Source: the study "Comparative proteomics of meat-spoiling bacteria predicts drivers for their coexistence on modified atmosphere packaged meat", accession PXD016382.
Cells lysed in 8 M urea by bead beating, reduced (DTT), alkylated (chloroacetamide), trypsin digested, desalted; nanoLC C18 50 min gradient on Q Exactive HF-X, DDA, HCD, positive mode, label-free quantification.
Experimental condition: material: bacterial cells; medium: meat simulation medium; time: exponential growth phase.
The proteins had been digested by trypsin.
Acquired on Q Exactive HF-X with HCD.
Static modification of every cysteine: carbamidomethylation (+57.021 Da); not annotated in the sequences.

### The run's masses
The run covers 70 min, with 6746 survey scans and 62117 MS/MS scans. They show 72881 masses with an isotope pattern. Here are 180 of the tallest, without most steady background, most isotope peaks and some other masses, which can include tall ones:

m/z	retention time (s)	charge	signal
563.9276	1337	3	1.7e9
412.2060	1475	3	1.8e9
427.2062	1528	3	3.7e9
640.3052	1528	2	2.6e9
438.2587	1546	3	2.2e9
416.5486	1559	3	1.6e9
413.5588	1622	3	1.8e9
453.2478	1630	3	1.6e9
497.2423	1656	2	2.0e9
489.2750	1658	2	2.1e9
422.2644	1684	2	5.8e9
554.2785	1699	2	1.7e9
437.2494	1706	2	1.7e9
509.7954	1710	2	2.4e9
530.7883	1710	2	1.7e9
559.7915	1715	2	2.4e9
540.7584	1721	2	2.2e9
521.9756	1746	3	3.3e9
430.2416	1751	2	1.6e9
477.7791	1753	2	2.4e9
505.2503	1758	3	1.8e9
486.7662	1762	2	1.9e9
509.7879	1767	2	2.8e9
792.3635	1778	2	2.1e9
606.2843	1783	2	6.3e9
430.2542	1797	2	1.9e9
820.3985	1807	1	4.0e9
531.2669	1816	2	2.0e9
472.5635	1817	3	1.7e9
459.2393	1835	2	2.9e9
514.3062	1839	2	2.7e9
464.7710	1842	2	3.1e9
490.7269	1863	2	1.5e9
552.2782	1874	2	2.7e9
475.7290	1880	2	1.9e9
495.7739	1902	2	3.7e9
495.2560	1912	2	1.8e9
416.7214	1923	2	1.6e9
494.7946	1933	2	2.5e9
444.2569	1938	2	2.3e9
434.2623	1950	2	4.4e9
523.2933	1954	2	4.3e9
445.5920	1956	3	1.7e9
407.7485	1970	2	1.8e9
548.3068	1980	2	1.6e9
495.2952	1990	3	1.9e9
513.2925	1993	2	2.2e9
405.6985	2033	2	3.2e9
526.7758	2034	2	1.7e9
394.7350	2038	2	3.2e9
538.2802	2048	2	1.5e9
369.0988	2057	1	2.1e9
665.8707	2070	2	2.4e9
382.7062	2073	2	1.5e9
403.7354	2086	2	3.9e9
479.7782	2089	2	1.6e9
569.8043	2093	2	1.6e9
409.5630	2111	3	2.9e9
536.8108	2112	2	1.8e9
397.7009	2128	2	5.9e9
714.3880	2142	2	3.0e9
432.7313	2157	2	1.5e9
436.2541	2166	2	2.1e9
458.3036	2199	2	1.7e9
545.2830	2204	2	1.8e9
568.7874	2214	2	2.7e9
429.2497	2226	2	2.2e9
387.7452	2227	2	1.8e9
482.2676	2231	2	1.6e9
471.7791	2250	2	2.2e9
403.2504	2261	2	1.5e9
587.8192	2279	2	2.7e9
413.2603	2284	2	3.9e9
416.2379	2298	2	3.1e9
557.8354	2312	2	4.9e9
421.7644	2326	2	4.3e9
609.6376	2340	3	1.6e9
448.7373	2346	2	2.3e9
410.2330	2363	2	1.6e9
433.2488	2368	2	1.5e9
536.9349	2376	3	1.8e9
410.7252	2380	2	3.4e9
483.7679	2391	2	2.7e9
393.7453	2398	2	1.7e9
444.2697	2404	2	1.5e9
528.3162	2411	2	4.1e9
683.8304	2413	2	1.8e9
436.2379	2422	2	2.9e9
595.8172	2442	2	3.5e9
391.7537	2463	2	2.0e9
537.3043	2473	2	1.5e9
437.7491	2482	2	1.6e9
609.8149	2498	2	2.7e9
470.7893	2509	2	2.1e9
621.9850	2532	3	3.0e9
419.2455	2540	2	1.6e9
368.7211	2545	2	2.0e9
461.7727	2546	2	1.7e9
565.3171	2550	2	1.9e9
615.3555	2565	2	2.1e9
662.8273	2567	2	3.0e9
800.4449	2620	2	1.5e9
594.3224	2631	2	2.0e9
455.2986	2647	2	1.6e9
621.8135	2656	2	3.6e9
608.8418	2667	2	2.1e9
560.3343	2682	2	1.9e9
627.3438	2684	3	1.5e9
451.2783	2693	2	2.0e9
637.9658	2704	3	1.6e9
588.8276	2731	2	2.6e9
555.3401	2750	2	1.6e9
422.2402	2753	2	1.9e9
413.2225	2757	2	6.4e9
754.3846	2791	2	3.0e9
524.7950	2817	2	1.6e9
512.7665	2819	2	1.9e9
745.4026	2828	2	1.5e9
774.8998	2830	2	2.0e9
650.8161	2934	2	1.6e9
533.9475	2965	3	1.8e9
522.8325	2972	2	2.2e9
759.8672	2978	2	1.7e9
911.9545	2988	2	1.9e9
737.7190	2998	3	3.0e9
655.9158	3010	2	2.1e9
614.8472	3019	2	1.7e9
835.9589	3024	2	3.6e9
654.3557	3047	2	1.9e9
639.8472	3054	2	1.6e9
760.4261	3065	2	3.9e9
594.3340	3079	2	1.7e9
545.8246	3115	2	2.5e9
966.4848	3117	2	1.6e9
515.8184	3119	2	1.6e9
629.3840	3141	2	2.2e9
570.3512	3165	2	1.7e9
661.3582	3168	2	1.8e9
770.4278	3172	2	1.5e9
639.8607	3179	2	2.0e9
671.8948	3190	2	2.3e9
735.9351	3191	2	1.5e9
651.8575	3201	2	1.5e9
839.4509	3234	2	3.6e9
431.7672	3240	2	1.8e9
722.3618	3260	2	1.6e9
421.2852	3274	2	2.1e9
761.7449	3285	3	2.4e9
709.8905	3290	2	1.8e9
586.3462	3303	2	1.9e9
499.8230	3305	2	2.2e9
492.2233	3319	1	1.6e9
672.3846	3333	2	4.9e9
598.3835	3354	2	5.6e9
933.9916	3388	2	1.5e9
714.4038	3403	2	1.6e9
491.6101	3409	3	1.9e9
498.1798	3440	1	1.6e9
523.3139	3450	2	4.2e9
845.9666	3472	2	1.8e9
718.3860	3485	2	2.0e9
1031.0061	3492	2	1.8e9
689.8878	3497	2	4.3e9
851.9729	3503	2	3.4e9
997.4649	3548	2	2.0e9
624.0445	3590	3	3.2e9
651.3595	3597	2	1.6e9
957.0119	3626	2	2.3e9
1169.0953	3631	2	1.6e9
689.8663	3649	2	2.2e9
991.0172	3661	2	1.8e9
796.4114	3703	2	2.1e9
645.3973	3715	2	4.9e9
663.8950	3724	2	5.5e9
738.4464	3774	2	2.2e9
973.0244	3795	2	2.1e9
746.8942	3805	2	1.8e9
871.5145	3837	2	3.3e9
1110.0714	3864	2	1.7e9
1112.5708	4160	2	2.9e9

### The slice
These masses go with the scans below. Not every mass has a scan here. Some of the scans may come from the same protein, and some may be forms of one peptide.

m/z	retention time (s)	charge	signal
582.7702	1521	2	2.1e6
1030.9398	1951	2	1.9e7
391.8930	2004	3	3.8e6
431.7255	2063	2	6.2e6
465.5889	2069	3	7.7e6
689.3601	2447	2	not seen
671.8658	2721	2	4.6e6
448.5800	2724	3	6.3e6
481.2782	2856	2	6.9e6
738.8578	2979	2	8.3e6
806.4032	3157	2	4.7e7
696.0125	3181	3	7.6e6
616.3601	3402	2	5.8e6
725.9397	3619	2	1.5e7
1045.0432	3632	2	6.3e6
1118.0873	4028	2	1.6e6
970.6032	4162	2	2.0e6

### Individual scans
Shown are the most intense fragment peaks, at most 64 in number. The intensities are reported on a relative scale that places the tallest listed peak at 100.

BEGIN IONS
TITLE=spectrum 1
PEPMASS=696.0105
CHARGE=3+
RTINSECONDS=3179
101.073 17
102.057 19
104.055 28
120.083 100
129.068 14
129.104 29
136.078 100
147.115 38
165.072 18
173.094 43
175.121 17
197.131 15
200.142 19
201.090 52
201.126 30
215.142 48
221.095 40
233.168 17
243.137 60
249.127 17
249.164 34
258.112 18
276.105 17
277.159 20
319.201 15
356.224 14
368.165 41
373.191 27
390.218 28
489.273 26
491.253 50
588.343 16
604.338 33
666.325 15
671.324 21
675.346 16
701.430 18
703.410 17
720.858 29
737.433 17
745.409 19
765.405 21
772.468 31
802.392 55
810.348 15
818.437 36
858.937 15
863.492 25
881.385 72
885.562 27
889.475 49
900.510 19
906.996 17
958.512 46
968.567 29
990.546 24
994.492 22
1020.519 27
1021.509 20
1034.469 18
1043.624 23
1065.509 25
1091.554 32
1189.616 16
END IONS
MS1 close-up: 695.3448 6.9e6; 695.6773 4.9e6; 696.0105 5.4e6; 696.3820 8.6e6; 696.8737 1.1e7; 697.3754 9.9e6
Proposed peptide: GHLSNEDGAIAMADVLGDATK via the M+1 peak (prob. 99%)
From: MBL fold metallo-hydrolase (MX635_12465, A0AAW8RG79)
Interpreted peaks: 147.115 y1, 319.201 y3, 491.253 y5, 604.338 y6, 703.410 y7, 818.437 y8, 889.475 y9, 1020.519 y10, 1091.554 y11, 810.348 b8, 881.385 b9, 1065.509 b11, 129.104 y1-H2O, 368.165 b7-H2O(2+), 102.057 immonium E, 104.055 immonium M

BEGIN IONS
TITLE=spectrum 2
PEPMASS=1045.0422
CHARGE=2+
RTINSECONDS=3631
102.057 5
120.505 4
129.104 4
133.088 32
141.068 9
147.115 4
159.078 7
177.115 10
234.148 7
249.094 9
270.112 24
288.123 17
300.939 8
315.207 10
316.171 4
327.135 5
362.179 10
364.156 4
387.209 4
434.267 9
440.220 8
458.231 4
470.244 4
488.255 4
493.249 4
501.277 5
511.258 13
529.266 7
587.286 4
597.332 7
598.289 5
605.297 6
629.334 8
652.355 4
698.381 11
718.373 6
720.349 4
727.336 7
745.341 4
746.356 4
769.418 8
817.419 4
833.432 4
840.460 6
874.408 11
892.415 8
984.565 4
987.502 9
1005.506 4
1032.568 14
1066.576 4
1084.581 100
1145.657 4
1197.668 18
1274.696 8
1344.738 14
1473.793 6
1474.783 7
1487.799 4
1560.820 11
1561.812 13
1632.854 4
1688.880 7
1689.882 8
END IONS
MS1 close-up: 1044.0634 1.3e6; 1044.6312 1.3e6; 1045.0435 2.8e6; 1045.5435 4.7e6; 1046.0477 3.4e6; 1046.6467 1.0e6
Proposed peptide: GTELGASEFIPFAATYSISK (prob. 99%)
From: Ribosomal RNA small subunit methyltransferase E (CKN69_09605, A0A7Z8G4L6)
Interpreted peaks: 147.115 y1, 234.148 y2, 434.267 y4, 597.332 y5, 698.381 y6, 769.418 y7, 840.460 y8, 1084.581 y10, 1197.668 y11, 1344.738 y12, 1473.793 y13, 1560.820 y14, 1688.880 y16, 159.078 b2, 288.123 b3, 458.231 b5, 529.266 b6, 745.341 b8, 892.415 b9, 1005.506 b10, 129.104 y1-H2O, 1066.576 y10-H2O, 141.068 b2-H2O, 270.112 b3-H2O, 440.220 b5-H2O, 511.258 b6-H2O, 598.289 b7-H2O, 727.336 b8-H2O, 874.408 b9-H2O, 501.277 a6, 316.171 int(PFA), 364.156 int(SEF), 387.209 int(PFAA), 488.255 int(PFAAT), 102.057 immonium E, 1561.812 y14 iso1, 1689.882 y16 iso1

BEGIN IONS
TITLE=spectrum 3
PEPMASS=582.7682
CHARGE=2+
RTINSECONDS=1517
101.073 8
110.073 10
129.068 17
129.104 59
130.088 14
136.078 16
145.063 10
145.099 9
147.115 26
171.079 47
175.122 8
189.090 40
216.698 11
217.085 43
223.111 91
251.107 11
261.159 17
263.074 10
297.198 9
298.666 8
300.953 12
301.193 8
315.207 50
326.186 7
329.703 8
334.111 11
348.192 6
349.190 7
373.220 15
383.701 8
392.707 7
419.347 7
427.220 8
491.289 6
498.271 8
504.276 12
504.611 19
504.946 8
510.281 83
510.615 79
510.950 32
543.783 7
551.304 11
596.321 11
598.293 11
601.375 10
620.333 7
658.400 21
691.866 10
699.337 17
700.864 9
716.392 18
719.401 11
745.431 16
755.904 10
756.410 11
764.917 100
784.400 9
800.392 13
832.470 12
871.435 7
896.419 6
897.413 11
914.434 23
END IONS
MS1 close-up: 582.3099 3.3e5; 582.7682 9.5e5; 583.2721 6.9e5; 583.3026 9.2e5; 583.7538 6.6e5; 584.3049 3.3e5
Proposed peptide: SYNTTSYSNK (prob. 99%)
From: Peptide ABC transporter substrate-binding protein (MX635_08330, A0AAW8RAL1)
Interpreted peaks: 147.115 y1, 261.159 y2, 348.192 y3, 598.293 y5, 699.337 y6, 800.392 y7, 914.434 y8, 251.107 b2, 129.104 y1-H2O, 130.088 y1-NH3, 896.419 y8-H2O, 897.413 y8-NH3, 223.111 a2, 136.078 immonium Y
Looks chimeric with: M[Oxidation]DALVESEKK (2+), giving 263.074 b2, 334.111 b3, 491.289 y4, 620.333 y5, 719.401 y6

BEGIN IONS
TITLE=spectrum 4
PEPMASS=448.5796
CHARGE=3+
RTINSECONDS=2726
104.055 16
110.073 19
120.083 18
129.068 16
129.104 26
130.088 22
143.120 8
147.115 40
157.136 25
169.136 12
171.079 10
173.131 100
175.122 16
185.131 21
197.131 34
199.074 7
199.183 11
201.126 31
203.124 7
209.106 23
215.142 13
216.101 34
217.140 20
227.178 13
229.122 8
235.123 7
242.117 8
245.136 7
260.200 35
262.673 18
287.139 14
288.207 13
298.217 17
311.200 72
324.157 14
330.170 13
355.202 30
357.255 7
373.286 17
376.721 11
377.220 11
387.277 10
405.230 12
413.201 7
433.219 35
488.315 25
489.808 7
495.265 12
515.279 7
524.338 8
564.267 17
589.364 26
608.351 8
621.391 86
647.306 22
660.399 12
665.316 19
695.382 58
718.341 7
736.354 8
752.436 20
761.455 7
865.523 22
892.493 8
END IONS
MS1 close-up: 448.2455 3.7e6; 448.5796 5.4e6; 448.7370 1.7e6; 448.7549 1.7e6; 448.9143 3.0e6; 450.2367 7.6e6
Proposed peptide: ELAHMTATDILK via the M+1 peak (prob. 99%)
From: MBL fold metallo-hydrolase (MX635_12465, A0AAW8RG79)
Interpreted peaks: 147.115 y1, 260.200 y2, 373.286 y3, 488.315 y4, 589.364 y5, 660.399 y6, 761.455 y7, 892.493 y8, 515.279 y9(2+), 405.230 y11(3+), 129.104 y1-H2O, 130.088 y1-NH3, 564.267 b5-H2O, 665.316 b6-H2O, 736.354 b7-H2O, 215.142 a2, 330.170 int(TDI), 104.055 immonium M, 110.073 immonium H

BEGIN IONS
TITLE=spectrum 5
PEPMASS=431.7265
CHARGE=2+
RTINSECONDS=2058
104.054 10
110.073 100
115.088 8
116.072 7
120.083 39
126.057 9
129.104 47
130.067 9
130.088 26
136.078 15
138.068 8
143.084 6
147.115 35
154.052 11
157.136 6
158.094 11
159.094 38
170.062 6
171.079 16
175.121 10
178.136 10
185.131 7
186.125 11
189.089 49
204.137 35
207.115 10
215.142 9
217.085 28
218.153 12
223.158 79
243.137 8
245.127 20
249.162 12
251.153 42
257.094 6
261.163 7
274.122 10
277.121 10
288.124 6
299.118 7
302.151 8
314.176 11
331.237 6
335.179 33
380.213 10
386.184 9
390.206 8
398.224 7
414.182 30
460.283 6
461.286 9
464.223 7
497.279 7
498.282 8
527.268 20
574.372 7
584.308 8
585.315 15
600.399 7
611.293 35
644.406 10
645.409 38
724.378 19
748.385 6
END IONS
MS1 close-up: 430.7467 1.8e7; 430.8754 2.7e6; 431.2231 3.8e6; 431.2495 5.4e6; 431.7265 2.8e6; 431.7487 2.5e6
Proposed peptide: HIFEMGK via the M+1 peak (prob. 99%)
From: MBL fold metallo-hydrolase (MX635_12465, A0AAW8RG79)
Interpreted peaks: 147.115 y1, 204.137 y2, 335.179 y3, 464.223 y4, 611.293 y5, 724.378 y6, 251.153 b2, 398.224 b3, 527.268 b4, 129.104 y1-H2O, 130.088 y1-NH3, 186.125 y2-H2O, 380.213 b3-H2O, 223.158 a2, 261.163 int(IF), 277.121 int(FE), 390.206 int(IFE), 104.054 immonium M, 110.073 immonium H, 120.083 immonium F

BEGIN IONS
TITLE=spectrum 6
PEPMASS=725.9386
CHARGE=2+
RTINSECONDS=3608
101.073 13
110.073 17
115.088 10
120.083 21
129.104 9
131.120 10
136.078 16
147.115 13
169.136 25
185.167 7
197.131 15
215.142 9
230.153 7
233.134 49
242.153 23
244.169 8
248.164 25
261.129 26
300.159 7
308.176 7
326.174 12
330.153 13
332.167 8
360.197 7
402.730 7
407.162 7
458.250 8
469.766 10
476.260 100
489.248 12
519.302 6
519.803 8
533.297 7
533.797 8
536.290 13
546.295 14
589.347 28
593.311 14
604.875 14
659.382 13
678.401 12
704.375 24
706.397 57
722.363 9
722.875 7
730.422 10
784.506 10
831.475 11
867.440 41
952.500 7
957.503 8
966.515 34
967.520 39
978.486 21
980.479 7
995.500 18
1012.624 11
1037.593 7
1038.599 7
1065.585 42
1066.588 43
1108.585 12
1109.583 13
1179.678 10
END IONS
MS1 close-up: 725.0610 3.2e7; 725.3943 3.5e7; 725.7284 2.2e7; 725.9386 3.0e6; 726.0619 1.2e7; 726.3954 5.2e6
Proposed peptide: ELPVEVAIVSGLPK (prob. 90%)
From: Ribosomal RNA small subunit methyltransferase E (CKN69_09605, A0A7Z8G4L6)
Interpreted peaks: 147.115 y1, 244.169 y2, 784.506 y8, 1012.624 y10, 604.875 y12(2+), 1037.593 b10, 129.104 y1-H2O, 215.142 a2, 1038.599 b10 iso1
Looks chimeric with: GLDIHGLPYVIQYDLPMTK (3+), giving 248.164 y2, 476.260 y4, 536.290 b5, 589.347 y5, 593.311 b6, 704.375 y6, 706.397 b7, 867.440 y7, 966.515 b9, 995.500 y8, 1065.585 b10, 1108.585 y9

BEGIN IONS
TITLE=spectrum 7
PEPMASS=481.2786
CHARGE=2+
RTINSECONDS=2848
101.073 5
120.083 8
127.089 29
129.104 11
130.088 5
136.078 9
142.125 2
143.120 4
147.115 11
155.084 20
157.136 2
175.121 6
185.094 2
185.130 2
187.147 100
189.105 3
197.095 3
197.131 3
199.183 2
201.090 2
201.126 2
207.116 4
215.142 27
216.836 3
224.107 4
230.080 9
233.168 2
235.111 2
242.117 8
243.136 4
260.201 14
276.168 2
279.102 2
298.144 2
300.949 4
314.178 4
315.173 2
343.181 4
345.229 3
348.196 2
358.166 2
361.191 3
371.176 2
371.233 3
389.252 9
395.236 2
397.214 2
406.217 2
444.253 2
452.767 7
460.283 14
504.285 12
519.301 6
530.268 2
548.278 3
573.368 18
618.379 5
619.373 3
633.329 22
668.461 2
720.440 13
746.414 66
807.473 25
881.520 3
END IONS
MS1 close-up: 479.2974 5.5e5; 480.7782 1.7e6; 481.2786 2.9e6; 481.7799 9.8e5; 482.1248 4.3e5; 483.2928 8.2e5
Proposed peptide: GPSFIAEIK (prob. 99%)
From: Ribosomal RNA small subunit methyltransferase E (CKN69_09605, A0A7Z8G4L6)
Interpreted peaks: 147.115 y1, 260.201 y2, 460.283 y4, 573.368 y5, 720.440 y6, 807.473 y7, 452.767 y8(2+), 155.084 b2, 242.117 b3, 129.104 y1-H2O, 130.088 y1-NH3, 371.233 y3-H2O, 395.236 y7-H2O(2+), 444.253 y8-NH3(2+), 224.107 b3-H2O, 371.176 b4-H2O, 127.089 a2, 314.178 int(IAE), 348.196 int(SFI), 120.083 immonium F

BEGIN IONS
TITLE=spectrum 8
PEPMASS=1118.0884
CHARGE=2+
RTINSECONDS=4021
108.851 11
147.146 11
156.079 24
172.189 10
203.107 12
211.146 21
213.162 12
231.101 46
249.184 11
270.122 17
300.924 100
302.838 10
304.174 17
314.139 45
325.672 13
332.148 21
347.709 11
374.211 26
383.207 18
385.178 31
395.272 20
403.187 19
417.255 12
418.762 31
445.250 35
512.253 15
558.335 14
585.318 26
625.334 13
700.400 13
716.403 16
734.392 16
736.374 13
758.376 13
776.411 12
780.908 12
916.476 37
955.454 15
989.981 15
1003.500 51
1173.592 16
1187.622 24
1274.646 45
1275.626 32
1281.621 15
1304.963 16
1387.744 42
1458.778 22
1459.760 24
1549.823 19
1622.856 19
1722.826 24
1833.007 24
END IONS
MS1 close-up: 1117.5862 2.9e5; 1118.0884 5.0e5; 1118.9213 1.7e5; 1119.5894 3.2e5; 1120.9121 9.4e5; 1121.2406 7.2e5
Proposed peptide: TETAPLYALSAISYQLELNH via the M+1 peak (prob. 99%)
From: Ribosomal RNA small subunit methyltransferase E (CKN69_09605, A0A7Z8G4L6)
Interpreted peaks: 156.079 y1, 270.122 y2, 383.207 y3, 512.253 y4, 625.334 y5, 1003.500 y8, 1187.622 y10, 1274.646 y11, 1387.744 y12, 1458.778 y13, 916.476 y16(2+), 231.101 b2, 332.148 b3, 403.187 b4, 736.374 y6-NH3, 585.318 y10-H2O(2+), 314.139 b3-H2O, 385.178 b4-H2O, 758.376 b7-H2O, 203.107 a2, 211.146 int(PL), 374.211 int(PLY), 445.250 int(APLY), 558.335 int(PLYAL)

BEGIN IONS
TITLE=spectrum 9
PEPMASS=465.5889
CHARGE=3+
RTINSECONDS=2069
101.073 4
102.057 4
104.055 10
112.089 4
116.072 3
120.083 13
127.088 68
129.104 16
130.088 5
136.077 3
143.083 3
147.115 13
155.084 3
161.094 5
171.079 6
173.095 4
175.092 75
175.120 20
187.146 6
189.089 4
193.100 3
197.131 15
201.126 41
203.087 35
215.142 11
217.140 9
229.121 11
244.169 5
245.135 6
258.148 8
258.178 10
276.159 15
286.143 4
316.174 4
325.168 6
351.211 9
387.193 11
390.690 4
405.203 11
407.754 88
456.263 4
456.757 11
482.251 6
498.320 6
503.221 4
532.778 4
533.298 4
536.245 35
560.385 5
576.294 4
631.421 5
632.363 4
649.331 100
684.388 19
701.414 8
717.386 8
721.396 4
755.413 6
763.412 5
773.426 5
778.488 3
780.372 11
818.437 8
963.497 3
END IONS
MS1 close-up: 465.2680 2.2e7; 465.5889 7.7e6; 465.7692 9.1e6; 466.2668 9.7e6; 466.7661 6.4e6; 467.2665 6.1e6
Proposed peptide: QSEGSQFATALKK (prob. 90%)
From: Ribosomal RNA small subunit methyltransferase E (CKN69_09605, A0A7Z8G4L6)
Interpreted peaks: 147.115 y1, 560.385 y5, 631.421 y6, 778.488 y7, 130.088 y1-NH3, 258.178 y2-NH3, 101.073 a1, 102.057 immonium E, 120.083 immonium F

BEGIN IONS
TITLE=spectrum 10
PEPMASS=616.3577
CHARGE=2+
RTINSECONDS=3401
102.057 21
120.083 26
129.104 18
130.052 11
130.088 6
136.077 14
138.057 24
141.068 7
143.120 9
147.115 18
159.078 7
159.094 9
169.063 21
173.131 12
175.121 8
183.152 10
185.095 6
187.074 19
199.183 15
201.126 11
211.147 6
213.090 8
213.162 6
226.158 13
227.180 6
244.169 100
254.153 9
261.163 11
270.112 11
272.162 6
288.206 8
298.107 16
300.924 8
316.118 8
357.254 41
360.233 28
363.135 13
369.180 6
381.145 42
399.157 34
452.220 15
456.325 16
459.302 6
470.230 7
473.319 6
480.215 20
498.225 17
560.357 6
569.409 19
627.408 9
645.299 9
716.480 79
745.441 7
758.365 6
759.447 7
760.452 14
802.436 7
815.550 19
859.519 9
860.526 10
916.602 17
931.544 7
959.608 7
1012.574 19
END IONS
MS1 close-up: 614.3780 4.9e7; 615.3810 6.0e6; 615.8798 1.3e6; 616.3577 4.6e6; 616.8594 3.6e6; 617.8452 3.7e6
Proposed peptide: EGETVFLVLPK (prob. 99%)
From: Ribosomal RNA small subunit methyltransferase E (CKN69_09605, A0A7Z8G4L6)
Interpreted peaks: 147.115 y1, 244.169 y2, 357.254 y3, 456.325 y4, 569.409 y5, 716.480 y6, 815.550 y7, 916.602 y8, 187.074 b2, 316.118 b3, 129.104 y1-H2O, 130.088 y1-NH3, 226.158 y2-H2O, 169.063 b2-H2O, 298.107 b3-H2O, 399.157 b4-H2O, 498.225 b5-H2O, 645.299 b6-H2O, 102.057 a1, 159.078 a2, 173.131 int(TV-CO), 183.152 int(LP-CO), 201.126 int(TV), 211.147 int(LP), 213.162 int(LV), 261.163 int(FL), 360.233 int(VFL), 459.302 int(VFLV), 473.319 int(FLVL), 120.083 immonium F

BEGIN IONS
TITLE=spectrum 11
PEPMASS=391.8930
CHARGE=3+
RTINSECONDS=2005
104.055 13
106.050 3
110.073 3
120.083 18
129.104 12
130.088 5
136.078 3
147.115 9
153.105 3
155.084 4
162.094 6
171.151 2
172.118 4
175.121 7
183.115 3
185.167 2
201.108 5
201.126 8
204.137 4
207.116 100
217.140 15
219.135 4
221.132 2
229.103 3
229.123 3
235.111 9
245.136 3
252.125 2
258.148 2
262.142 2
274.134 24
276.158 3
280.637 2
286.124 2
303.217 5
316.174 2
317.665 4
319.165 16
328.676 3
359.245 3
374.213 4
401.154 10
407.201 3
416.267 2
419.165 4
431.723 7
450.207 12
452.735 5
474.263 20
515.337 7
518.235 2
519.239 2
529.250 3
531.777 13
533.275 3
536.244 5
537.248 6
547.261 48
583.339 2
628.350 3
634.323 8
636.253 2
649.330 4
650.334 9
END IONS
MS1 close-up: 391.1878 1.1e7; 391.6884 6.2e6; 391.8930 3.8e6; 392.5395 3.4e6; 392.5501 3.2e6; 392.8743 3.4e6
Proposed peptide: DHIHGVGVLAR (prob. 90%)
From: MBL fold metallo-hydrolase (MX635_12465, A0AAW8RG79)
Interpreted peaks: 175.121 y1, 359.245 y3, 515.337 y5, 252.125 b4(2+), 280.637 b5(2+), 110.073 immonium H

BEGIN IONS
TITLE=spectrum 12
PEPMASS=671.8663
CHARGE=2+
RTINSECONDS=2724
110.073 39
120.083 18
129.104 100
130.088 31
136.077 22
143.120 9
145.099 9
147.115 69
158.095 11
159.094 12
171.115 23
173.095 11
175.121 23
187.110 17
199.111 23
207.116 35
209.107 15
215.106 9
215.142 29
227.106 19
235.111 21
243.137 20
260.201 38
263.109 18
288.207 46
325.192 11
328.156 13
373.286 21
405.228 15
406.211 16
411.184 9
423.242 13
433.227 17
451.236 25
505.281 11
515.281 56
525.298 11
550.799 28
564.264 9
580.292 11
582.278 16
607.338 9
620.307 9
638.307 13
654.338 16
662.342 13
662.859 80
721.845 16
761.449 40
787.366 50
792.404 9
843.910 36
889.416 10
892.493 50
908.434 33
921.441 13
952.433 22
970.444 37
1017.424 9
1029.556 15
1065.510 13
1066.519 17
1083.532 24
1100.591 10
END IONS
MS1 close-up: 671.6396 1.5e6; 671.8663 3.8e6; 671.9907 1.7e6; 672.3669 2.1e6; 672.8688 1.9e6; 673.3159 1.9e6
Proposed peptide: ELAHMTATDILK (prob. 99%)
From: MBL fold metallo-hydrolase (MX635_12465, A0AAW8RG79)
Interpreted peaks: 147.115 y1, 260.201 y2, 373.286 y3, 761.449 y7, 892.493 y8, 1029.556 y9, 515.281 y9(2+), 1100.591 y10, 550.799 y10(2+), 607.338 y11(2+), 243.137 b2, 451.236 b4, 582.278 b5, 970.444 b9, 1083.532 b10, 129.104 y1-H2O, 130.088 y1-NH3, 433.227 b4-H2O, 564.264 b5-H2O, 952.433 b9-H2O, 1065.510 b10-H2O, 215.142 a2, 423.242 a4, 662.859 prec-H2O(2+), 145.099 int(TA-CO), 173.095 int(TA), 209.107 int(AH), 110.073 immonium H, 1066.519 b10-H2O iso1

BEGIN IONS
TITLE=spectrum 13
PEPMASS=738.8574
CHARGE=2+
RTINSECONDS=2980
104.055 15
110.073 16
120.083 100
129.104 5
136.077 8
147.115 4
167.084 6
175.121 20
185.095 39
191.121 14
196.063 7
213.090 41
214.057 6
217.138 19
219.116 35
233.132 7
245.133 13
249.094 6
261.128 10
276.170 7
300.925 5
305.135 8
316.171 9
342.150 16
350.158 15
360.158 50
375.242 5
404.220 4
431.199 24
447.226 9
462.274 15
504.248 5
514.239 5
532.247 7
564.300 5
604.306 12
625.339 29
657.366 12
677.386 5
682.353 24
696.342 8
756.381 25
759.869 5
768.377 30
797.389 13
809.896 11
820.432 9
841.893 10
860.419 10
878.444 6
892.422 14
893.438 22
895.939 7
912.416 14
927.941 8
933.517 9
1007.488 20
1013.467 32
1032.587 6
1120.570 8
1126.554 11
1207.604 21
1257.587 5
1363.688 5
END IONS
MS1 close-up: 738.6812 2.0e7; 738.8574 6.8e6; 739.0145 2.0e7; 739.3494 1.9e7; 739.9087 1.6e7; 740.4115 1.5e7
Proposed peptide: FAMLTDTGYVSDR via the M+1 peak (prob. 99%)
From: MBL fold metallo-hydrolase (MX635_12465, A0AAW8RG79)
Interpreted peaks: 175.121 y1, 696.342 y6, 797.389 y7, 912.416 y8, 1013.467 y9, 1126.554 y10, 1257.587 y11, 219.116 b2, 350.158 b3, 360.158 y3-NH3, 191.121 a2, 316.171 int(AML), 104.055 immonium M, 120.083 immonium F, 136.077 immonium Y

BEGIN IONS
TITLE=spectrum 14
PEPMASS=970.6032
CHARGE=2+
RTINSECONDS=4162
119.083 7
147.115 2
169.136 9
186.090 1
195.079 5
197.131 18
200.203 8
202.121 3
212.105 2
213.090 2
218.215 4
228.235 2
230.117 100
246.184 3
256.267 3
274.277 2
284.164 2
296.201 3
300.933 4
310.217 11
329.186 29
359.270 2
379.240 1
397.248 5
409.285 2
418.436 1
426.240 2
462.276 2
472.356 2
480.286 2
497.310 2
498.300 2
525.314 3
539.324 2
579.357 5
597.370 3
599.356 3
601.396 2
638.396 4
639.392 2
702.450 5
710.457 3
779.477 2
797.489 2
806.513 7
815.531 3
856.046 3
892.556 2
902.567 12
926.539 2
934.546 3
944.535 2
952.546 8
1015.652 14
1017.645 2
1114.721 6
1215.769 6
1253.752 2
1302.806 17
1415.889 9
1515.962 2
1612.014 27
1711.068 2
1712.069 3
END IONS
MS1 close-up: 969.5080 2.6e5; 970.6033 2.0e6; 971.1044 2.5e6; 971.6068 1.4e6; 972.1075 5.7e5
Proposed peptide: TQVPVISTVLSLTELIVK (prob. 99%)
From: Ribosomal RNA small subunit methyltransferase E (CKN69_09605, A0A7Z8G4L6)
Interpreted peaks: 147.115 y1, 246.184 y2, 359.270 y3, 472.356 y4, 601.396 y5, 702.450 y6, 815.531 y7, 902.567 y8, 1015.652 y9, 1114.721 y10, 1215.769 y11, 1302.806 y12, 1415.889 y13, 1612.014 y15, 806.513 y15(2+), 856.046 y16(2+), 230.117 b2, 329.186 b3, 426.240 b4, 525.314 b5, 638.396 b6, 212.105 b2-H2O, 213.090 b2-NH3, 202.121 a2, 169.136 int(VP-CO), 197.131 int(VP), 296.201 int(VPV), 310.217 int(PVI), 397.248 int(PVIS), 409.285 int(VPVI), 498.300 int(PVIST), 597.370 int(PVISTV)

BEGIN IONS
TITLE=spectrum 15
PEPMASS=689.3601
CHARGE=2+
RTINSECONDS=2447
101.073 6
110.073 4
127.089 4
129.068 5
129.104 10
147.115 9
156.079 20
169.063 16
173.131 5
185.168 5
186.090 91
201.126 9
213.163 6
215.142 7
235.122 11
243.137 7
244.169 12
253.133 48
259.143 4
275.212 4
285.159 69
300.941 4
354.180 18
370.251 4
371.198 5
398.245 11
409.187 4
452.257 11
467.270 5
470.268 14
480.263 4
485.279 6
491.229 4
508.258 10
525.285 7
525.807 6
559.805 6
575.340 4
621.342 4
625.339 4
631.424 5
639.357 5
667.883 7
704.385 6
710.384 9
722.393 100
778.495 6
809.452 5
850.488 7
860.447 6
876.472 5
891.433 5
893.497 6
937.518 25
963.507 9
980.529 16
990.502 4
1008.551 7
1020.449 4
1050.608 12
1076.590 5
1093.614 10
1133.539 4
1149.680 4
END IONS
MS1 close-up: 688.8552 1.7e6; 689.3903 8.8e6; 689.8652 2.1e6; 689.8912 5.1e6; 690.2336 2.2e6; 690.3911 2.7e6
Against scan 9, the neutral mass is about 17.04 Da lighter. The peaks in common include scan 9's y1, y6 and y7.
Proposed peptide: [Gln->pyro-Glu]-QSEGSQFATALKK (prob. 90%)
From: Ribosomal RNA small subunit methyltransferase E (CKN69_09605, A0A7Z8G4L6)
Interpreted peaks: 147.115 y1, 275.212 y2, 631.424 y6, 778.495 y7, 1050.608 y10, 525.807 y10(2+), 129.104 y1-H2O, 625.339 y12-NH3(2+), 101.073 immonium Q
Looks chimeric with: IEQAGAVGYIETK (2+), giving 243.137 b2, 371.198 b3, 710.384 y6, 809.452 y7, 937.518 y9, 1008.551 y10

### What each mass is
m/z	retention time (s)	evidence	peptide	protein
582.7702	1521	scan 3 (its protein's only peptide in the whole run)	SYNTTSYSNK	Peptide ABC transporter substrate-binding protein (A0AAW8RAL1) (rests on one peptide)
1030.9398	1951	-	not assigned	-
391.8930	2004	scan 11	DHIHGVGVLAR	MBL fold metallo-hydrolase (A0AAW8RG79)
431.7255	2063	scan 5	HIFEMGK via the M+1 peak	MBL fold metallo-hydrolase (A0AAW8RG79)
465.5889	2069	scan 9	QSEGSQFATALKK	Ribosomal RNA small subunit methyltransferase E (A0A7Z8G4L6)
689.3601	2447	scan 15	[Gln->pyro-Glu]-QSEGSQFATALKK	Ribosomal RNA small subunit methyltransferase E (A0A7Z8G4L6)
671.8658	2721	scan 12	ELAHMTATDILK	MBL fold metallo-hydrolase (A0AAW8RG79)
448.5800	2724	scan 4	ELAHMTATDILK via the M+1 peak	MBL fold metallo-hydrolase (A0AAW8RG79)
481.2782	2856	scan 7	GPSFIAEIK	Ribosomal RNA small subunit methyltransferase E (A0A7Z8G4L6)
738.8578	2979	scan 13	FAMLTDTGYVSDR via the M+1 peak	MBL fold metallo-hydrolase (A0AAW8RG79)
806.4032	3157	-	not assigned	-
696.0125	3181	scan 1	GHLSNEDGAIAMADVLGDATK via the M+1 peak	MBL fold metallo-hydrolase (A0AAW8RG79)
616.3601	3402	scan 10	EGETVFLVLPK	Ribosomal RNA small subunit methyltransferase E (A0A7Z8G4L6)
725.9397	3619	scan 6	ELPVEVAIVSGLPK	Ribosomal RNA small subunit methyltransferase E (A0A7Z8G4L6)
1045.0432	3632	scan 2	GTELGASEFIPFAATYSISK	Ribosomal RNA small subunit methyltransferase E (A0A7Z8G4L6)
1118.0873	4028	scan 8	TETAPLYALSAISYQLELNH via the M+1 peak	Ribosomal RNA small subunit methyltransferase E (A0A7Z8G4L6)
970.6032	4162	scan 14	TQVPVISTVLSLTELIVK	Ribosomal RNA small subunit methyltransferase E (A0A7Z8G4L6)

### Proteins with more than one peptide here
- Scans 1, 4, 5, 11, 12 and 13: 5 peptides of MBL fold metallo-hydrolase (MX635_12465, A0AAW8RG79). These scans cover residues 68-78, 107-113, 146-158, 198-218 and 233-244 of its 270 residues.
- Scans 2, 6, 7, 8, 9, 10, 14 and 15: 7 peptides of Ribosomal RNA small subunit methyltransferase E (CKN69_09605, A0A7Z8G4L6). These scans cover residues 36-55, 75-88, 99-118, 145-162, 179-191 and 233-252 of its 252 residues.